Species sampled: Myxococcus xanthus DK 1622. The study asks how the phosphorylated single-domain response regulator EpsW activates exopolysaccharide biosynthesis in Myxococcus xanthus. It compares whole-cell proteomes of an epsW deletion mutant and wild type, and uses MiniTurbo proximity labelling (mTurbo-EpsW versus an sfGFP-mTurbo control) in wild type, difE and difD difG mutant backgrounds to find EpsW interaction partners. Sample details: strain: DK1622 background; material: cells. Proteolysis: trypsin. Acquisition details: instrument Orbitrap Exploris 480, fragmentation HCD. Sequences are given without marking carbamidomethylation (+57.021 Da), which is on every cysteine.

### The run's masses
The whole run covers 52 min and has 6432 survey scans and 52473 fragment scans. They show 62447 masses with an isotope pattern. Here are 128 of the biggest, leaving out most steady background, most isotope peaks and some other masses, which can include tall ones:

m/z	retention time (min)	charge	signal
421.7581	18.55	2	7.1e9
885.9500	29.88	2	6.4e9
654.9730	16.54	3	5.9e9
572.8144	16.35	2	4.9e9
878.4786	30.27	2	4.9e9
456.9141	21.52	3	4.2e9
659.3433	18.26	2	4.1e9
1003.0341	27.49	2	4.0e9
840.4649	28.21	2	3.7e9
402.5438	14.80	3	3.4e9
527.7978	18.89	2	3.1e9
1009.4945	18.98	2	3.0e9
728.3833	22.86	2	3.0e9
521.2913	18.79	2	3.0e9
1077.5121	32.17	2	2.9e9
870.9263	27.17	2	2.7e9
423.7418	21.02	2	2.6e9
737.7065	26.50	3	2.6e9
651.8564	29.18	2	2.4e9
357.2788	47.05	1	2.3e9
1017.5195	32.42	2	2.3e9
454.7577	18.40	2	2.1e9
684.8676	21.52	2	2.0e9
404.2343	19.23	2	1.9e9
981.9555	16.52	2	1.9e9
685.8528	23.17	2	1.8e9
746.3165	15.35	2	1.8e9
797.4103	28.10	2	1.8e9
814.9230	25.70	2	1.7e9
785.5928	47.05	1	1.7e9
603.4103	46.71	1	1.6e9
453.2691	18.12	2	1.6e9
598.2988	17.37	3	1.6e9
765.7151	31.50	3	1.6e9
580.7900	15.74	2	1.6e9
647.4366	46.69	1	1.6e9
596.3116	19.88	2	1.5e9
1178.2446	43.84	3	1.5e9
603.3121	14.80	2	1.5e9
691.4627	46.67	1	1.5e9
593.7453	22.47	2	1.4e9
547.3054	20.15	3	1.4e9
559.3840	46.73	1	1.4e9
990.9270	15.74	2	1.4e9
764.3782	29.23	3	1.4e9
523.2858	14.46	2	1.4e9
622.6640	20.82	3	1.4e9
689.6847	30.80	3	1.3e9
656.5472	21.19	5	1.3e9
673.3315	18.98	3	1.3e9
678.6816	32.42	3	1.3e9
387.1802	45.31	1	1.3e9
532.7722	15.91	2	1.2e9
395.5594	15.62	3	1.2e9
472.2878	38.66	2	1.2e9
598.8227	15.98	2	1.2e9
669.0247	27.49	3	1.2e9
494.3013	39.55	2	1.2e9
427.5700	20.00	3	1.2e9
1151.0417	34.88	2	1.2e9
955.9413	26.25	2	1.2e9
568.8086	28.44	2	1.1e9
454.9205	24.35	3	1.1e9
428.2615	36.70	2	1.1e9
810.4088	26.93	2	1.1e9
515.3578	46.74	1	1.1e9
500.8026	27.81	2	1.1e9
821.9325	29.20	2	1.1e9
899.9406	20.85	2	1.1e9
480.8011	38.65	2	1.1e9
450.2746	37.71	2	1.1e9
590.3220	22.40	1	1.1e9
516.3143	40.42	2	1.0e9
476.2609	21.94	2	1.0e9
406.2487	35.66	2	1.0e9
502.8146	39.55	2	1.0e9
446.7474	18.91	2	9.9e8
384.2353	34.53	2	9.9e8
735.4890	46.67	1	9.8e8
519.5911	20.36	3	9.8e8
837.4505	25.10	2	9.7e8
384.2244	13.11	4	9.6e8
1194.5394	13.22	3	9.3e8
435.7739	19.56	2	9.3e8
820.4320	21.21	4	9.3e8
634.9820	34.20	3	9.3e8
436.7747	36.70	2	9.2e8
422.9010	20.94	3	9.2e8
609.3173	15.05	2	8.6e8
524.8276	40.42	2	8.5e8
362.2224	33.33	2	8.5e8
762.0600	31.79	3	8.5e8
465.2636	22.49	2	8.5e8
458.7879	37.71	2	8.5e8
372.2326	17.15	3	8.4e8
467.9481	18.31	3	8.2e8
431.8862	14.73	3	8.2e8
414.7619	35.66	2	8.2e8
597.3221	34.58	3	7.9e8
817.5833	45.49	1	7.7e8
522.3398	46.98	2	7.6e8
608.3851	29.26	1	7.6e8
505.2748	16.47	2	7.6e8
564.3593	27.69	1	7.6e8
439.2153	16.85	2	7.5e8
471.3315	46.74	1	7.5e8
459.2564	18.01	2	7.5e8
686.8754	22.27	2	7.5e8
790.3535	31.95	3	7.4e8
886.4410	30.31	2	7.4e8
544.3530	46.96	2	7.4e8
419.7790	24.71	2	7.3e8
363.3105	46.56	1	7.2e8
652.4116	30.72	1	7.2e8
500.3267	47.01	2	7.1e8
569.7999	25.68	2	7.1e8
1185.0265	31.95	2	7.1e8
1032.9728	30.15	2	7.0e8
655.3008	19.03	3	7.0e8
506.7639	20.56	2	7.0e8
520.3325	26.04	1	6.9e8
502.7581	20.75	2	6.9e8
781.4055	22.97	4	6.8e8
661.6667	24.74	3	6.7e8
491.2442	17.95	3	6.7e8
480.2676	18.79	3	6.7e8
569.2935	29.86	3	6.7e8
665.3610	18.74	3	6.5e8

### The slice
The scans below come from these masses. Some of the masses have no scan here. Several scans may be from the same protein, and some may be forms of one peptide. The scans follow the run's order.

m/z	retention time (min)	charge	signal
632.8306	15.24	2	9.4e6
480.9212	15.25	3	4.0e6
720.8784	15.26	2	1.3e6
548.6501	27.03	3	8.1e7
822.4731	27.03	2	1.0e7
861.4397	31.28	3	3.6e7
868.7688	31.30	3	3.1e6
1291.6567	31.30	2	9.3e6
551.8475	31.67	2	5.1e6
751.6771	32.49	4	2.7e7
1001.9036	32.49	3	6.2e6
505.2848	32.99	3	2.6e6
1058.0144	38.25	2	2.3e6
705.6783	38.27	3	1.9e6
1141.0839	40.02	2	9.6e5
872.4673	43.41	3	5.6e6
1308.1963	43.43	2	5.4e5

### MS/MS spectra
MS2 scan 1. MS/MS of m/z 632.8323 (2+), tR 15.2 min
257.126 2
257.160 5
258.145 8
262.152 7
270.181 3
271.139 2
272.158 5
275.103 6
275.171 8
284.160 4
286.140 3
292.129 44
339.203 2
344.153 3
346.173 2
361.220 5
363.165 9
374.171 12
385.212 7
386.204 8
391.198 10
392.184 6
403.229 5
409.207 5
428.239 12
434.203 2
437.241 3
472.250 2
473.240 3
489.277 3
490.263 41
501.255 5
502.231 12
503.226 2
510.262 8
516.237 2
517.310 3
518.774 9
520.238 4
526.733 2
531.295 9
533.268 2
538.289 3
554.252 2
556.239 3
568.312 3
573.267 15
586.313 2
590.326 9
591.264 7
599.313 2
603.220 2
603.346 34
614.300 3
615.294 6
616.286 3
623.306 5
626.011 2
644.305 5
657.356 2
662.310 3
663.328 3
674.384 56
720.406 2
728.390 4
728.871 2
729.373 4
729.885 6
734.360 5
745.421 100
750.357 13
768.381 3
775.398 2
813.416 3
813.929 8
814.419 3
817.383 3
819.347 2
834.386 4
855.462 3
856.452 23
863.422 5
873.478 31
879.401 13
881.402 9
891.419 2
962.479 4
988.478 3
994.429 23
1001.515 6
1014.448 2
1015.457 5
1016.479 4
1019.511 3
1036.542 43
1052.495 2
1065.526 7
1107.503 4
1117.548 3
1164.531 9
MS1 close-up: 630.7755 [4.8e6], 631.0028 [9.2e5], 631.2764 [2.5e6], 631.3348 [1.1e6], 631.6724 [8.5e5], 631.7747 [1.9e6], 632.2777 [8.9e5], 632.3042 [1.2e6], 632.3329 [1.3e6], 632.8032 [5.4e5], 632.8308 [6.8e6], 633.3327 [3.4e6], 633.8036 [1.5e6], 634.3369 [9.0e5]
Top candidate: EVYQAALSQQK
Confidence: confident
Source protein: Tetratricopeptide repeat protein (MXAN_2000, Q1DAT8)
Annotation:
y(2) 275.171
y(3) 403.229
y(4) 490.263
y(5) 603.346
y(6) 674.384
y(7) 745.421
y(8) 873.478
y(8)^2 437.241
y(9) 1036.542
y(9)^2 518.774
y(10)^2 568.312
b(3) 392.184
b(4) 520.238
b(6) 662.310
b(7) 775.398
y(2)-18 257.160
y(2)-17 258.145
y(3)-17 386.204
y(4)-18 472.250
y(4)-17 473.240
y(5)-17 586.313
y(6)-17 657.356
y(7)-17 728.390
y(8)-18 855.462
y(8)-17 856.452
y(8)-18^2 428.239
y(9)-17 1019.511
y(9)-17^2 510.262
b(3)-18 374.171
b(4)-18 502.231
b(5)-18 573.267
b(6)-18 644.305
internal QQ 257.126
internal QAA 271.139
internal ALS 272.158
internal YQ 292.129
internal SQQ 344.153
internal YQA 363.165
internal VYQ 391.198
internal YQAA 434.203
Likely interfering peptide: VGLDECTQVSR, charge 2, m/z 632.30; its peaks: y(2) 262.152, b(3) 270.181, y(3) 361.220, y(4) 489.277, y(5) 590.326, y(6) 750.357, y(7) 879.401, y(8) 994.429, y(9) 1107.503, y(10) 1164.531

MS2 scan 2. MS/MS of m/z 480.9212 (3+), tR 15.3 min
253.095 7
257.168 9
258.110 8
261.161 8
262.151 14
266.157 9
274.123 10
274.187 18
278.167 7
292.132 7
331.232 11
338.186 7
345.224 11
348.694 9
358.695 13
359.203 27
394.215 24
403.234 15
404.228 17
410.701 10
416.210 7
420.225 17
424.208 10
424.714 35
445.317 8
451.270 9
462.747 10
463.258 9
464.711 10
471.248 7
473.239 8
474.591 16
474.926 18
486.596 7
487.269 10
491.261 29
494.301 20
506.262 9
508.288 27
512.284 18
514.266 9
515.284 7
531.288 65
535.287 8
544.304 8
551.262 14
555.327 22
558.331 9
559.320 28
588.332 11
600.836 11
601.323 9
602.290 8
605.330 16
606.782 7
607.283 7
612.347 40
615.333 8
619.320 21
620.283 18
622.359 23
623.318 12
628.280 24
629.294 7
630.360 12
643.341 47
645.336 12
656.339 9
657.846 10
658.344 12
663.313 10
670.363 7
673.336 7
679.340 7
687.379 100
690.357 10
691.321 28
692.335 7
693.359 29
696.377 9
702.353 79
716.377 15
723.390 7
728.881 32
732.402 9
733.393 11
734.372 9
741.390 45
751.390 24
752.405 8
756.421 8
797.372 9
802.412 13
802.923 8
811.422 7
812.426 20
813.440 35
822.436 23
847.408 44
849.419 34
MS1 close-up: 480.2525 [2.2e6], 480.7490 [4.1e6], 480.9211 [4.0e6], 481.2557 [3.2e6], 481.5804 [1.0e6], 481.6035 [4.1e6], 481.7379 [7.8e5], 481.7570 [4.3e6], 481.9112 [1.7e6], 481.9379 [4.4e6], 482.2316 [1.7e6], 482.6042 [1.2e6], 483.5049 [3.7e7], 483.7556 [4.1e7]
Top candidate: KQYAQAEQYLAK
Confidence: probable
Source protein: Tetratricopeptide repeat protein (MXAN_2000, Q1DAT8)
Annotation:
y(3) 331.232
y(4) 494.301
y(5) 622.359
y(7) 822.436
b(3) 420.225
b(4) 491.261
b(5) 619.320
b(6) 690.357
y(5)-17 605.330
y(6)-18 733.393
y(6)-17 734.372
b(5)-17 602.290
b(6)-17 673.336

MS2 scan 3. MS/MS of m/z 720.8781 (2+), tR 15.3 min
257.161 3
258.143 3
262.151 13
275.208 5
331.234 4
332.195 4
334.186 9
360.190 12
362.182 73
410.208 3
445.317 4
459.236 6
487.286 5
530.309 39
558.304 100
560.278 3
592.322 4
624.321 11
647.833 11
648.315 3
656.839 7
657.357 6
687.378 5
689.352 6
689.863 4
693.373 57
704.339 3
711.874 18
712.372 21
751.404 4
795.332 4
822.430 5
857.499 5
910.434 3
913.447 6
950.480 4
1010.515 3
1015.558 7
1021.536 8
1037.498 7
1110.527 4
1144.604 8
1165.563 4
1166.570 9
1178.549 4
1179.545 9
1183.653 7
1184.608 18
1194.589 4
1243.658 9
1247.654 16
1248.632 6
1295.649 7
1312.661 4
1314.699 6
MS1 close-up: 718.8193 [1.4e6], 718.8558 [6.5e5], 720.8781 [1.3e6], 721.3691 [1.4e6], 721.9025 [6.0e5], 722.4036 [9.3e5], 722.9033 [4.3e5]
Top candidate: KQYAQAEQYLAK
Confidence: confident
Source protein: Tetratricopeptide repeat protein (MXAN_2000, Q1DAT8)
Annotation:
y(3) 331.234
y(6) 751.404
y(7) 822.430
y(8) 950.480
y(9) 1021.536
y(10) 1184.608
y(11) 1312.661
y(11)^2 656.839
b(2) 257.161
b(7)^2 410.208
b(9) 1110.527
b(11)^2 647.833
y(10)-18 1166.570
y(11)-17 1295.649
y(11)-17^2 648.315
p-18^2 711.874
p-17^2 712.372

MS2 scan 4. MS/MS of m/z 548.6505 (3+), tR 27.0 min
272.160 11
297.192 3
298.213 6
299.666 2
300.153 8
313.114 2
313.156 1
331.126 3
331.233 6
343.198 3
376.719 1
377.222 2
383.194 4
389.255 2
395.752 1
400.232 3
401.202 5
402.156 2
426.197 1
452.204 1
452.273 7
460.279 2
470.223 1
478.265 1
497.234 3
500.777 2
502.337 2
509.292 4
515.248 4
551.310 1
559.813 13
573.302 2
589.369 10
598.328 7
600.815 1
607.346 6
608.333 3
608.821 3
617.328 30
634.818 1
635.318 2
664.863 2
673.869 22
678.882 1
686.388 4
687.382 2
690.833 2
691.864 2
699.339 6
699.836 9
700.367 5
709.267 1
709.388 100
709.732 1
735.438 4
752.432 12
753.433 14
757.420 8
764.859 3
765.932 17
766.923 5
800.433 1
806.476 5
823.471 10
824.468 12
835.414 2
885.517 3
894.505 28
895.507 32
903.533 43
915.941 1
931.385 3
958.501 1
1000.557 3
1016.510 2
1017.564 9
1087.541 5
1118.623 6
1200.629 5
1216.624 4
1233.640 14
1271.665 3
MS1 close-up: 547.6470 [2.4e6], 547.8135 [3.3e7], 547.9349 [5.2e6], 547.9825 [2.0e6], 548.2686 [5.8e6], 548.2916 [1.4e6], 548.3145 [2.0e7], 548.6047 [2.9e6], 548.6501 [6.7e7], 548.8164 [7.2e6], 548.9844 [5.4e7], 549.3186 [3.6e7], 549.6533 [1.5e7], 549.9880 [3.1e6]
Top candidate: IIAIDTNPAKFELAK
Confidence: confident
Source protein: S-(hydroxymethyl)glutathione dehydrogenase (MXAN_7094, Q1CWL6)
Annotation:
y(3) 331.233
y(4) 460.279
y(5) 607.346
y(6) 735.438
y(7) 806.476
y(8) 903.533
y(8)^2 452.273
y(9) 1017.564
y(9)^2 509.292
y(10) 1118.623
y(10)^2 559.813
y(11) 1233.640
y(11)^2 617.328
y(12)^2 673.869
y(13)^2 709.388
y(14)^2 765.932
b(3) 298.213
y(8)-18 885.517
y(9)-17 1000.557
y(9)-17^2 500.777
y(10)-17^2 551.310
y(11)-17 1216.624
y(11)-18^2 608.333
y(11)-17^2 608.821
y(12)-18^2 664.863
y(14)-17^2 757.420
internal PAK 297.192
internal AID 300.153
internal DTN-18 313.114
internal DTN 331.126
internal AIDT 401.202
internal PAKFE 573.302
internal PAKFEL 686.388
Likely interfering peptide: SIAAYSLLTR, charge 2, m/z 547.81; its peaks: b(3) 272.160, b(4) 343.198, y(4) 502.337, y(5) 589.369, y(6) 752.432, y(7) 823.471, y(8) 894.505

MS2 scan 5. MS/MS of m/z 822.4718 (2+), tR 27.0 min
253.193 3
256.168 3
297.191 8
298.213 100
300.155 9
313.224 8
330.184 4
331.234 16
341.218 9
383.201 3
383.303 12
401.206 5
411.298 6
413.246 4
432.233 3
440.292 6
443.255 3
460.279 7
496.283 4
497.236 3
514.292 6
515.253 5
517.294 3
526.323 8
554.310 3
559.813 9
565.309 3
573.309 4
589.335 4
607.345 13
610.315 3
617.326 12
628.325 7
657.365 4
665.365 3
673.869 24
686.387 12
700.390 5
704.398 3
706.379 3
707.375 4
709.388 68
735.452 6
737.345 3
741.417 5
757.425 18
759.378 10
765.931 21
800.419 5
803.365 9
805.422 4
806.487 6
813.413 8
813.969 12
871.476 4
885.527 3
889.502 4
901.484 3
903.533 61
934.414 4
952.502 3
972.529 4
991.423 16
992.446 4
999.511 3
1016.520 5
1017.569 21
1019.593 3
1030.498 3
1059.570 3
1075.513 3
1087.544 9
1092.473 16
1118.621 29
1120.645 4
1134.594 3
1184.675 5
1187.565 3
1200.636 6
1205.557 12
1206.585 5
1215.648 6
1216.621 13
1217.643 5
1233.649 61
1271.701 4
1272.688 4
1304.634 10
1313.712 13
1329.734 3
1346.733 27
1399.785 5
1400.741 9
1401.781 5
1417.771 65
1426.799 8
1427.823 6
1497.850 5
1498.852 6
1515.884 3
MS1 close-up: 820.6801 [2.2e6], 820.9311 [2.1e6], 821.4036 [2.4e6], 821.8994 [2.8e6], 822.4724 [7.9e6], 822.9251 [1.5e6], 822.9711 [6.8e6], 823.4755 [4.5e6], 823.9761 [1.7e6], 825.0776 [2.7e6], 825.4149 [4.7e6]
The same neutral mass as scan 4, at another charge and at about the same time. The peaks in common include scan 4's y(9), y(10), y(10)^2, y(11), y(11)^2, y(12)^2, y(13)^2 and y(14)^2.
Top candidate: IIAIDTNPAKFELAK
Confidence: confident
Source protein: S-(hydroxymethyl)glutathione dehydrogenase (MXAN_7094, Q1CWL6)
Annotation:
y(3) 331.234
y(4) 460.279
y(5) 607.345
y(6) 735.452
y(7) 806.487
y(8) 903.533
y(9) 1017.569
y(10) 1118.621
y(10)^2 559.813
y(11) 1233.649
y(11)^2 617.326
y(12) 1346.733
y(12)^2 673.869
y(13) 1417.771
y(13)^2 709.388
y(14)^2 765.931
b(3) 298.213
b(4) 411.298
b(5) 526.323
b(7) 741.417
b(11) 1184.675
b(12) 1313.712
b(12)^2 657.365
b(13) 1426.799
b(14) 1497.850
y(3)-18 313.224
y(4)-17 443.255
y(5)-18 589.335
y(8)-18 885.527
y(11)-18 1215.648
y(11)-17 1216.621
y(12)-17^2 665.365
y(13)-17 1400.741
y(13)-18^2 700.390
y(14)-17^2 757.425
b(10)-18 1019.593
a(4) 383.303
p-17^2 813.969
internal PAK 297.191
internal AID 300.155
internal AIDT 401.206
internal PAKFEL 686.387
b(14) 13C 1498.852

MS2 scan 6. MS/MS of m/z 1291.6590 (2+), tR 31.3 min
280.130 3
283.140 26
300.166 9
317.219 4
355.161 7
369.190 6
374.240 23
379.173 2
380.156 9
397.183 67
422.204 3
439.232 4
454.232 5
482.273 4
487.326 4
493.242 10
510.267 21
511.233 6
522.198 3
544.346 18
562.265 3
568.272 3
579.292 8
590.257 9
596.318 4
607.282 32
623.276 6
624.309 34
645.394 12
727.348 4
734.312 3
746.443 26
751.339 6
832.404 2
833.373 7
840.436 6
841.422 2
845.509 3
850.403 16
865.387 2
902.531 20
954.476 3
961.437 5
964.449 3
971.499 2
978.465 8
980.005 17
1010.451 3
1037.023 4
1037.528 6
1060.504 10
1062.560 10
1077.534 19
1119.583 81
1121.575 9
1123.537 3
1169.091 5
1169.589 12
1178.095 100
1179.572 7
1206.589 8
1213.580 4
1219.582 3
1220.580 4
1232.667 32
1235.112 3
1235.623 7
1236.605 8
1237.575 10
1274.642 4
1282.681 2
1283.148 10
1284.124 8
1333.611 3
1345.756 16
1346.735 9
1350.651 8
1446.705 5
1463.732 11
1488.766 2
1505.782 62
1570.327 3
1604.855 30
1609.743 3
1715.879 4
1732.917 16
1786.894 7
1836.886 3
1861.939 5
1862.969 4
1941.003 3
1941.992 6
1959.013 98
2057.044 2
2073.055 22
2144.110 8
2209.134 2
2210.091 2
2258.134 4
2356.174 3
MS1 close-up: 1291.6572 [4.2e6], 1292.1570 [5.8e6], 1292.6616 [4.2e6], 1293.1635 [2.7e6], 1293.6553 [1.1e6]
Top candidate: INPNANPEQVCLLGCGVTTGLGAVK
Confidence: confident
Source protein: S-(hydroxymethyl)glutathione dehydrogenase (MXAN_7094, Q1CWL6)
Annotation:
y(3) 317.219
y(4) 374.240
y(5) 487.326
y(6) 544.346
y(7) 645.394
y(8) 746.443
y(9) 845.509
y(10) 902.531
y(11) 1062.560
y(12) 1119.583
y(13) 1232.667
y(14) 1345.756
y(15) 1505.782
y(16) 1604.855
y(17) 1732.917
y(18) 1861.939
y(19) 1959.013
y(19)^2 980.005
y(20) 2073.055
y(20)^2 1037.023
y(21) 2144.110
y(22) 2258.134
y(23)^2 1178.095
y(24)^2 1235.112
b(4) 439.232
b(5) 510.267
b(6) 624.309
b(8) 850.403
b(9) 978.465
b(10) 1077.534
b(11) 1237.575
b(12) 1350.651
b(13) 1463.732
b(17) 1836.886
y(15)-17 1488.766
y(17)-17 1715.879
y(19)-18 1941.003
y(19)-17 1941.992
y(19)-17^2 971.499
y(23)-18^2 1169.091
y(23)-17^2 1169.589
b(4)-17 422.204
b(5)-17 493.242
b(6)-17 607.282
b(8)-18 832.404
b(8)-17 833.373
b(9)-17 961.437
b(10)-17 1060.504
b(12)-17 1333.611
b(13)-17 1446.705
a(5) 482.273
a(6) 596.318
p-17^2 1283.148
internal PNA 283.140
internal PEQ 355.161
internal NPNA 397.183
internal PEQV 454.232
internal PNANPE 623.276
internal PEQVCL 727.348
y(20)^2 13C 1037.528
y(24)^2 13C 1235.623

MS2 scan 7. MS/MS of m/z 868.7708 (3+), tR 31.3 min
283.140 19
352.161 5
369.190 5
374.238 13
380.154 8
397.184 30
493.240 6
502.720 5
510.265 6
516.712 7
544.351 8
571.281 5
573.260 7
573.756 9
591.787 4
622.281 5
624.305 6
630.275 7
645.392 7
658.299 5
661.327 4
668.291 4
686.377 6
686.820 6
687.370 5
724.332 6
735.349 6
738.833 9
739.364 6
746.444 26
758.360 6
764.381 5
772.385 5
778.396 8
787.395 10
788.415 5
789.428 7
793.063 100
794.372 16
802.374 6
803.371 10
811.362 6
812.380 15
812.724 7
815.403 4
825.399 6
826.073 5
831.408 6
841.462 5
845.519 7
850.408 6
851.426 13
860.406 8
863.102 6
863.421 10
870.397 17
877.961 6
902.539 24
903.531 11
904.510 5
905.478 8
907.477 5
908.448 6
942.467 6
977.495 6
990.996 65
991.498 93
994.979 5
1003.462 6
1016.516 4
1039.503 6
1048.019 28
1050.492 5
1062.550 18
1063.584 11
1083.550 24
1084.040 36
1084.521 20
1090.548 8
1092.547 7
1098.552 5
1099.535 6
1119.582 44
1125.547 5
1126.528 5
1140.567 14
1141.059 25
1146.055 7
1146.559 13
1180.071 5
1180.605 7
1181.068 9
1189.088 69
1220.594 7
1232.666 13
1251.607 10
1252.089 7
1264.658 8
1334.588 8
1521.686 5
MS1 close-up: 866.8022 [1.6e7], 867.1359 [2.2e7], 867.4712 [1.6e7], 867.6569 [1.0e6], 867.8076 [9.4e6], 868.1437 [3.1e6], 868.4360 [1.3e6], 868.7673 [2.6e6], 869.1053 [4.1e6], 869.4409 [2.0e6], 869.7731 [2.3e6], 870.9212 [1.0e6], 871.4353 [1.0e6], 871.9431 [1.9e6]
Top candidate: no reliable match

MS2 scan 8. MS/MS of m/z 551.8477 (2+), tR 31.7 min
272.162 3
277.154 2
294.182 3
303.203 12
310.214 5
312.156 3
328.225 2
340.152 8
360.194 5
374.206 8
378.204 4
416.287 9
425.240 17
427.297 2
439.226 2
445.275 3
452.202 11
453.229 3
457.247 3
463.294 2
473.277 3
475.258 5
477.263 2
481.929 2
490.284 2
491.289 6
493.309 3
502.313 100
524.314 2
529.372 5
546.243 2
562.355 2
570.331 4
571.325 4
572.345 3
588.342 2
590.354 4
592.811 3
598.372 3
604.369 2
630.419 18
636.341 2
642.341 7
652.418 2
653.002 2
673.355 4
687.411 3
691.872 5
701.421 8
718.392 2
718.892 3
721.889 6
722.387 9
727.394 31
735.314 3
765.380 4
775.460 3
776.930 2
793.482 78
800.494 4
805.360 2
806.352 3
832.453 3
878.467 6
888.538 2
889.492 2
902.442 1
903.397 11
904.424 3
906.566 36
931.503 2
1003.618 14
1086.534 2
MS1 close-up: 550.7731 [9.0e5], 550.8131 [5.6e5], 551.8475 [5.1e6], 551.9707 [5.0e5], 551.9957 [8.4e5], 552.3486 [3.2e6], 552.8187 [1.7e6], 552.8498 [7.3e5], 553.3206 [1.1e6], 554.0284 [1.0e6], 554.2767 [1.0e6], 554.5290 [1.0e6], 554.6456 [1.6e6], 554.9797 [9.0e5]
Top candidate: VPIYTILVGK
Confidence: confident
Source protein: BatA protein (batA, Q1D0M2)
Annotation:
y(3) 303.203
y(4) 416.287
y(5) 529.372
y(6) 630.419
y(7) 793.482
y(8) 906.566
y(9) 1003.618
y(9)^2 502.313
b(3) 310.214
b(4) 473.277
b(6) 687.411
b(7) 800.494
y(8)-17^2 445.275
y(9)-18^2 493.309
internal IY 277.154
internal TIL 328.225
internal IYT-18 360.194
internal PIY 374.206
internal IYT 378.204
internal PIYT 475.258
internal IYTI 491.289
internal PIYTI 588.342
internal PIYTIL 701.421

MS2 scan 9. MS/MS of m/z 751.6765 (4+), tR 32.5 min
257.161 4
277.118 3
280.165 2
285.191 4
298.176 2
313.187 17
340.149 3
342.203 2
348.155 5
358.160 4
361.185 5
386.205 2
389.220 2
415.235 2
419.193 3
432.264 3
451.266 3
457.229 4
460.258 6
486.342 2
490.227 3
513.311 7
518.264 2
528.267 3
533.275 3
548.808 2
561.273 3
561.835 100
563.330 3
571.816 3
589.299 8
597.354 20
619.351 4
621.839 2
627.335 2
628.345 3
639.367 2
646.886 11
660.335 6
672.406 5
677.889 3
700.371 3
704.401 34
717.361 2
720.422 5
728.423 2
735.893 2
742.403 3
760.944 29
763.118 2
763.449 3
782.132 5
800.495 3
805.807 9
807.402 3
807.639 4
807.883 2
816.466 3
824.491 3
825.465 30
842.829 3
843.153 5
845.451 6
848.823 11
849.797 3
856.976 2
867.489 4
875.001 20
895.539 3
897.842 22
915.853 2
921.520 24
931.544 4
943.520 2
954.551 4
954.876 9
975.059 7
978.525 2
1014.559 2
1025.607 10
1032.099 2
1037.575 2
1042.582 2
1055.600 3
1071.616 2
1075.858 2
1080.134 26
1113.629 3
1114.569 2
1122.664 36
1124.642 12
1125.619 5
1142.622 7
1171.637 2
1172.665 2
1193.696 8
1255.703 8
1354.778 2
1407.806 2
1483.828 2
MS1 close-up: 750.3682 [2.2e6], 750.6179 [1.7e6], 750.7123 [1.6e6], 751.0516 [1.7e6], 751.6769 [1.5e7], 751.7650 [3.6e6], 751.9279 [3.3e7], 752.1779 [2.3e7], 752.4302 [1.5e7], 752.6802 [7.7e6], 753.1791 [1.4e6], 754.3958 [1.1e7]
Top candidate: AAVAFEAGKPLSIVELDVAPPQKGEVLVR
Confidence: confident
Source protein: S-(hydroxymethyl)glutathione dehydrogenase (MXAN_7094, Q1CWL6)
Annotation:
y(4) 486.342
y(6) 672.406
y(7) 800.495
y(9) 1025.607
y(9)^2 513.311
y(10) 1122.664
y(10)^2 561.835
y(11) 1193.696
y(11)^2 597.354
y(12)^2 646.886
y(13) 1407.806
y(13)^2 704.401
y(14)^2 760.944
y(15)^2 825.465
y(16)^2 875.001
y(17)^2 931.544
y(18)^2 975.059
y(20)^2 1080.134
y(20)^3 720.422
y(21)^3 763.118
y(22)^3 782.132
y(23)^3 805.807
y(24)^3 848.823
y(25)^3 897.842
y(26)^3 921.520
y(27)^3 954.551
b(4) 313.187
b(5) 460.258
b(6) 589.299
b(7) 660.335
b(8) 717.361
b(9) 845.451
b(11) 1055.600
b(12) 1142.622
b(12)^2 571.816
b(13) 1255.703
b(14) 1354.778
b(14)^2 677.889
b(15) 1483.828
b(15)^2 742.403
y(2)-17 257.161
y(15)-18^2 816.466
y(20)-17^2 1071.616
b(11)-18 1037.575
b(13)-18^2 619.351
a(4) 285.191
a(5) 432.264
internal FE 277.118
internal PLS-18 280.165
internal PLS 298.176
internal ELD-18 340.149
internal IVE 342.203
internal AFE 348.155
internal ELD 358.160
internal EAGK 386.205
internal AVAF 389.220
internal AFEA 419.193
internal PPQK 451.266
internal VELD 457.229
y(21)^3 13C 763.449

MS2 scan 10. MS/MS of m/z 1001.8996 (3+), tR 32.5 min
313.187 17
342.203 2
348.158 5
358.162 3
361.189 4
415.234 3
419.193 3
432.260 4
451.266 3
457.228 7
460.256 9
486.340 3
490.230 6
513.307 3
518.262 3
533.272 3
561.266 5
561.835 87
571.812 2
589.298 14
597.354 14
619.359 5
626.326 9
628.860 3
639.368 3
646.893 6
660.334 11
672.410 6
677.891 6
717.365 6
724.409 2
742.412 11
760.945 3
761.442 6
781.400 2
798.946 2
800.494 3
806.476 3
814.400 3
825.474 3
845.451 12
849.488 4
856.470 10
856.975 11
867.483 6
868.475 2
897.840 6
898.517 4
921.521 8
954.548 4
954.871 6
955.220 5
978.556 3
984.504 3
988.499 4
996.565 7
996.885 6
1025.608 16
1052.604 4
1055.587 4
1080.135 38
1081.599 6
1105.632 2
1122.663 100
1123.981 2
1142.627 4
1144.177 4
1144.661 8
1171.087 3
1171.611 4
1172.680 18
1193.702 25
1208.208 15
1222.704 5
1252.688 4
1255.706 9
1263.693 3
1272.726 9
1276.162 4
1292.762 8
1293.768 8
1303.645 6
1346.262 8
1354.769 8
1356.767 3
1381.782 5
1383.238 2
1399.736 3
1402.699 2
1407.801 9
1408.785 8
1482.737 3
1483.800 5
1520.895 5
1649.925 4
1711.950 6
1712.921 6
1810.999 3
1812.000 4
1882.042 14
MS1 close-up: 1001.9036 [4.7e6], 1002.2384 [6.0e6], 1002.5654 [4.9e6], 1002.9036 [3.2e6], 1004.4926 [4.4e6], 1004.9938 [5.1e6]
Same neutral mass as scan 9, in a different charge state and at about the same time. Recurring here: scan 9's y(11)^2, y(12)^2, y(13), y(14)^2, y(15)^2, y(20)^2, y(26)^3 and y(27)^3.
Top candidate: AAVAFEAGKPLSIVELDVAPPQKGEVLVR
Confidence: confident
Source protein: S-(hydroxymethyl)glutathione dehydrogenase (MXAN_7094, Q1CWL6)
Annotation:
y(4) 486.340
y(6) 672.410
y(7) 800.494
y(9) 1025.608
y(9)^2 513.307
y(10) 1122.663
y(10)^2 561.835
y(11) 1193.702
y(11)^2 597.354
y(12) 1292.762
y(12)^2 646.893
y(13) 1407.801
y(14) 1520.895
y(14)^2 760.945
y(15) 1649.925
y(15)^2 825.474
y(20)^2 1080.135
y(21)^2 1144.177
y(22)^2 1172.680
y(23)^2 1208.208
y(24)^2 1272.726
y(25)^2 1346.262
y(26)^2 1381.782
y(26)^3 921.521
y(27)^3 954.548
b(4) 313.187
b(5) 460.256
b(6) 589.298
b(7) 660.334
b(8) 717.365
b(9) 845.451
b(11) 1055.587
b(12) 1142.627
b(12)^2 571.812
b(13) 1255.706
b(14) 1354.769
b(14)^2 677.891
b(15) 1483.800
b(15)^2 742.412
b(16)^2 798.946
b(17) 1711.950
b(17)^2 856.470
b(18) 1810.999
b(19) 1882.042
y(10)-17 1105.632
b(13)-18^2 619.359
b(27)-18^2 1356.767
a(5) 432.260
internal IVE 342.203
internal AFE 348.158
internal ELD 358.162
internal AFEA 419.193
internal PPQK 451.266
internal VELD 457.228
internal PLSIVE 639.368
b(17)^2 13C 856.975
y(12) 13C 1293.768
b(18) 13C 1812.000

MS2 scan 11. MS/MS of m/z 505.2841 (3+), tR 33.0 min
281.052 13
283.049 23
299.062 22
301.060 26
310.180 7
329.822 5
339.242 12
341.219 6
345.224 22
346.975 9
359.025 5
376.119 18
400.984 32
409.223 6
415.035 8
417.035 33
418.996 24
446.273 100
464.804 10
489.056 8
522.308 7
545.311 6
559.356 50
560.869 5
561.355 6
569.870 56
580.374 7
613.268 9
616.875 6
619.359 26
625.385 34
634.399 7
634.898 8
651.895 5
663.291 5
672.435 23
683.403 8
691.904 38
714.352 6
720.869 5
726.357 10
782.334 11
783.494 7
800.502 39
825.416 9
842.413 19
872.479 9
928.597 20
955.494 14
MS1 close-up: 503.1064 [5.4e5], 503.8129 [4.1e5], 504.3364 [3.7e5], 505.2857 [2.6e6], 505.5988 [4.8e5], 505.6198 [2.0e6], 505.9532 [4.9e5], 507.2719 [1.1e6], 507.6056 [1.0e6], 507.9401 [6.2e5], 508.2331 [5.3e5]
Top candidate: MDEPLKQLLTLGR
Confidence: confident
Source protein: Tetratricopeptide repeat protein (MXAN_2000, Q1DAT8)
Annotation:
y(3) 345.224
y(4) 446.273
y(5) 559.356
y(6) 672.435
y(7) 800.502
y(8) 928.597
y(8)^2 464.804
y(10)^2 569.870
y(11)^2 634.399
y(12)^2 691.904
b(3) 376.119
b(6) 714.352
b(7) 842.413
b(8) 955.494
y(10)-18^2 560.869
y(10)-17^2 561.355
y(11)-18^2 625.385
internal PLK 339.242
y(11)^2 13C 634.898

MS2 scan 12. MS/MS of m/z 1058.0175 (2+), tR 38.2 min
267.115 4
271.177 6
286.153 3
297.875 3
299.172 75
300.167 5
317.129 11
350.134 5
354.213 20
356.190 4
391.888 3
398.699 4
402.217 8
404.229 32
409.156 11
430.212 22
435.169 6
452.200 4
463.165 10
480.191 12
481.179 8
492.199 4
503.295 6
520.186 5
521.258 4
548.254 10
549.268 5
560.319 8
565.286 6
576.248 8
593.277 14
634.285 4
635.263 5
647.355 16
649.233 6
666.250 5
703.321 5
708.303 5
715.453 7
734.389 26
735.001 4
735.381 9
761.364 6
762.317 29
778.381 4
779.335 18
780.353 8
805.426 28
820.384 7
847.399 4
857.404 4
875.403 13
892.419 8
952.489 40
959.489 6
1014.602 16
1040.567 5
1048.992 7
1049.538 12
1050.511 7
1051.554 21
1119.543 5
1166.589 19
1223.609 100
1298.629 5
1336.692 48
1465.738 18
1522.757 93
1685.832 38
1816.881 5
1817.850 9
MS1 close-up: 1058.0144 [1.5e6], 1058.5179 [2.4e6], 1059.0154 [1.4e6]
Top candidate: IANMYGEIGDVFASSGVWAK
Confidence: confident
Source protein: Tetratricopeptide repeat protein (MXAN_2000, Q1DAT8)
Annotation:
y(3) 404.229
y(4) 503.295
y(5) 560.319
y(6) 647.355
y(7) 734.389
y(8) 805.426
y(9) 952.489
y(10) 1051.554
y(11) 1166.589
y(12) 1223.609
y(13) 1336.692
y(14) 1465.738
y(15) 1522.757
y(16) 1685.832
y(17) 1816.881
b(3) 299.172
b(4) 430.212
b(5) 593.277
b(7) 779.335
b(8) 892.419
b(5)-17 576.248
b(7)-17 762.317
b(8)-17 875.403
a(3) 271.177
a(4) 402.217
a(5) 565.286
p-18^2 1048.992
internal ANM 317.129
internal YGE 350.134
internal NMY 409.156
internal ANMY 480.191
internal MYGE 481.179

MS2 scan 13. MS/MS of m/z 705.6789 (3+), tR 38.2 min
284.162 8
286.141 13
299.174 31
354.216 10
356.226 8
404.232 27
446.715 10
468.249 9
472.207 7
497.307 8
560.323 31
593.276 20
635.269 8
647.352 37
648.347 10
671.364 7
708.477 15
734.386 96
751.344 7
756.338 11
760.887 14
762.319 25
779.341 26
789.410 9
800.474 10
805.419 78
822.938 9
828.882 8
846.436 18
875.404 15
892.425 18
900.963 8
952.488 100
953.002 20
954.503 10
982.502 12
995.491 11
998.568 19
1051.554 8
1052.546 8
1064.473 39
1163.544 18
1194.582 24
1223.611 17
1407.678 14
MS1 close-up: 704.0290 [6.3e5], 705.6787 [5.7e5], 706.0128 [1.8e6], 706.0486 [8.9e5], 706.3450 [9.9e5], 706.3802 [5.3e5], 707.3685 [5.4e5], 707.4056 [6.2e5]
The same neutral mass as scan 12, in a different charge state and at about the same time. Shared peaks include scan 12's y(3), y(5), y(6), y(7), y(8), y(9), y(10) and y(12).
Top candidate: IANMYGEIGDVFASSGVWAK
Confidence: confident
Source protein: Tetratricopeptide repeat protein (MXAN_2000, Q1DAT8)
Annotation:
y(3) 404.232
y(5) 560.323
y(6) 647.352
y(7) 734.386
y(8) 805.419
y(9) 952.488
y(10) 1051.554
y(12) 1223.611
b(3) 299.174
b(5) 593.276
b(7) 779.341
b(8) 892.425
b(10) 1064.473
b(11) 1163.544
b(7)-17 762.319
b(8)-17 875.404
a(7) 751.344
internal IGD 286.141

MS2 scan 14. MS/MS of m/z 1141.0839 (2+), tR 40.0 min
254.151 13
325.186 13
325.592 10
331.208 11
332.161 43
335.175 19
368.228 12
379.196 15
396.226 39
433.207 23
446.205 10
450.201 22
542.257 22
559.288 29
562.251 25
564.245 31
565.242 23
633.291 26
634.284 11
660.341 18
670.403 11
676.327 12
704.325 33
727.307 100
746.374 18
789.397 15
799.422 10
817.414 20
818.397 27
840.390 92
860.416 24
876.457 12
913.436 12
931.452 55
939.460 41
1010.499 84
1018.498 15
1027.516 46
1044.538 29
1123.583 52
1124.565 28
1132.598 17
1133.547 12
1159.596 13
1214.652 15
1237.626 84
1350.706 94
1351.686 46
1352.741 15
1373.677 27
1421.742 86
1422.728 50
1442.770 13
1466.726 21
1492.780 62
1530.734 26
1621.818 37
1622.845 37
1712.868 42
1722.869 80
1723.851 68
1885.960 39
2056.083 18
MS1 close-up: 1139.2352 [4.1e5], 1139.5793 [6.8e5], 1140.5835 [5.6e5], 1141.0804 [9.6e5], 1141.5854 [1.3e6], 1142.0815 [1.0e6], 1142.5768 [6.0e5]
Top candidate: LNPAYTEAALNLAVIYNDMGK
Confidence: confident
Source protein: Tetratricopeptide repeat protein (MXAN_2000, Q1DAT8)
Annotation:
y(3) 335.175
y(4) 450.201
y(5) 564.245
y(6) 727.307
y(7) 840.390
y(8) 939.460
y(9) 1010.499
y(10) 1123.583
y(11) 1237.626
y(12) 1350.706
y(13) 1421.742
y(14) 1492.780
y(15) 1621.818
y(16) 1722.869
y(19)^2 1027.516
b(3) 325.186
b(4) 396.226
b(5) 559.288
b(6) 660.341
b(8) 860.416
b(9) 931.452
b(10) 1044.538
b(4)-17 379.196
b(5)-17 542.257
b(9)-18 913.436
a(4) 368.228
internal PAY 332.161
internal PAYT 433.207
internal NPAY 446.205
internal PAYTE 562.251
internal PAYTEA 633.291

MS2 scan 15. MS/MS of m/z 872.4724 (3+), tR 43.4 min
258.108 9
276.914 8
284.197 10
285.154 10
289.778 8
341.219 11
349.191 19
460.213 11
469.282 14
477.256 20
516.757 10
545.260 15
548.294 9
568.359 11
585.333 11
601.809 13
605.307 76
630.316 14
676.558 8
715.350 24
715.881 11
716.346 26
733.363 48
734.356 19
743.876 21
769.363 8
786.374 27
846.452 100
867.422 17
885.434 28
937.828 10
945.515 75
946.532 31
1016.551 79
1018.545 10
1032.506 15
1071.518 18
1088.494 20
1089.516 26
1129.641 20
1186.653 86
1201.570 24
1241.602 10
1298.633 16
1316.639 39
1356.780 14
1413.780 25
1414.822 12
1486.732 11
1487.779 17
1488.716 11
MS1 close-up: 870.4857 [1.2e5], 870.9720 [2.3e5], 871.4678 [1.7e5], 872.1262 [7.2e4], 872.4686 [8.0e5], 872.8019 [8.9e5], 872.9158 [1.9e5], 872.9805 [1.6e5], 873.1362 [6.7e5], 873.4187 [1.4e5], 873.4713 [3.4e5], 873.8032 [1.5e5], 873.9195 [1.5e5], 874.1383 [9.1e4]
Top candidate: VQEGDSVAVFGLGGIGLAVIQGAQMAK
Confidence: probable
Source protein: S-(hydroxymethyl)glutathione dehydrogenase (MXAN_7094, Q1CWL6)
Annotation:
y(3) 349.191
y(4) 477.256
y(5) 548.294
y(6) 605.307
y(7) 733.363
y(8) 846.452
y(9) 945.515
y(10) 1016.551
y(11) 1129.641
y(12) 1186.653
y(14) 1356.780
y(15) 1413.780
b(8) 786.374
b(9) 885.434
b(10) 1032.506
b(11) 1089.516
b(14) 1316.639
b(16) 1486.732
y(7)-17 716.346
b(9)-18 867.422
b(11)-18 1071.518
b(13)-18 1241.602
b(14)-18 1298.633
internal QE 258.108
internal IGL 284.197
internal GLGG 285.154
internal VIQ 341.219

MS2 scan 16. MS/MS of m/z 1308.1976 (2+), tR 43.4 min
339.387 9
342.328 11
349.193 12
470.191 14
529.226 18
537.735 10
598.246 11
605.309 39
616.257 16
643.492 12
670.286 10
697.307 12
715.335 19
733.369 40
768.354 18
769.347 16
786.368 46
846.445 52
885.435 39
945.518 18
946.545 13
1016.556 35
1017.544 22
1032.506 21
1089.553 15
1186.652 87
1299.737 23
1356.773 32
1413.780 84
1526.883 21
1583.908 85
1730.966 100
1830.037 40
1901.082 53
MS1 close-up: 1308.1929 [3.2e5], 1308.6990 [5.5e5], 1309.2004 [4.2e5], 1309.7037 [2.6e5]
Same neutral mass as scan 15, at another charge and at about the same time. Recurring here: that scan's y(6), y(7), y(8), y(9), y(10), y(12), y(14) and y(15).
Top candidate: VQEGDSVAVFGLGGIGLAVIQGAQMAK
Confidence: confident
Source protein: S-(hydroxymethyl)glutathione dehydrogenase (MXAN_7094, Q1CWL6)
Annotation:
y(3) 349.193
y(6) 605.309
y(7) 733.369
y(8) 846.445
y(9) 945.518
y(10) 1016.556
y(12) 1186.652
y(13) 1299.737
y(14) 1356.773
y(15) 1413.780
y(16) 1526.883
y(17) 1583.908
y(18) 1730.966
y(19) 1830.037
y(20) 1901.082
b(5) 529.226
b(6) 616.257
b(7) 715.335
b(8) 786.368
b(9) 885.435
b(10) 1032.506
b(6)-18 598.246
b(7)-18 697.307
b(8)-18 768.354
b(8)-17 769.347

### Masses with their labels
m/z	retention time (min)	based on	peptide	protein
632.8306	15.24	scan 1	EVYQAALSQQK	Tetratricopeptide repeat protein (Q1DAT8)
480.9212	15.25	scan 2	KQYAQAEQYLAK	Tetratricopeptide repeat protein (Q1DAT8)
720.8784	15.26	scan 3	KQYAQAEQYLAK	Tetratricopeptide repeat protein (Q1DAT8)
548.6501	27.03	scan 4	IIAIDTNPAKFELAK	S-(hydroxymethyl)glutathione dehydrogenase (Q1CWL6)
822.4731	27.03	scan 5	IIAIDTNPAKFELAK	S-(hydroxymethyl)glutathione dehydrogenase (Q1CWL6)
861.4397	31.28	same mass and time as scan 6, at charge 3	INPNANPEQVCLLGCGVTTGLGAVK	S-(hydroxymethyl)glutathione dehydrogenase (Q1CWL6)
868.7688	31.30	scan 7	not assigned	-
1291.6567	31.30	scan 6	INPNANPEQVCLLGCGVTTGLGAVK	S-(hydroxymethyl)glutathione dehydrogenase (Q1CWL6)
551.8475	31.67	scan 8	VPIYTILVGK	batA
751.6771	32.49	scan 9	AAVAFEAGKPLSIVELDVAPPQKGEVLVR	S-(hydroxymethyl)glutathione dehydrogenase (Q1CWL6)
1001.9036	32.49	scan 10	AAVAFEAGKPLSIVELDVAPPQKGEVLVR	S-(hydroxymethyl)glutathione dehydrogenase (Q1CWL6)
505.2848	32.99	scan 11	MDEPLKQLLTLGR	Tetratricopeptide repeat protein (Q1DAT8)
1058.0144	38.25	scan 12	IANMYGEIGDVFASSGVWAK	Tetratricopeptide repeat protein (Q1DAT8)
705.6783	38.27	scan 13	IANMYGEIGDVFASSGVWAK	Tetratricopeptide repeat protein (Q1DAT8)
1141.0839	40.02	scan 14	LNPAYTEAALNLAVIYNDMGK	Tetratricopeptide repeat protein (Q1DAT8)
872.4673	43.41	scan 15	VQEGDSVAVFGLGGIGLAVIQGAQMAK	S-(hydroxymethyl)glutathione dehydrogenase (Q1CWL6)
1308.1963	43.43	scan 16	VQEGDSVAVFGLGGIGLAVIQGAQMAK	S-(hydroxymethyl)glutathione dehydrogenase (Q1CWL6)

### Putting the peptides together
- Scans 1, 2, 3, 11, 12, 13 and 14: 5 peptides of Tetratricopeptide repeat protein (MXAN_2000, Q1DAT8). These scans cover residues 1-13, 19-30, 68-88, 94-104 and 118-137 of its 240 residues.
- Scans 4, 5, 6, 9, 10, 15 and 16: 4 peptides of S-(hydroxymethyl)glutathione dehydrogenase (MXAN_7094, Q1CWL6). These scans cover residues 5-33, 155-179, 184-210 and 214-228 of its 369 residues.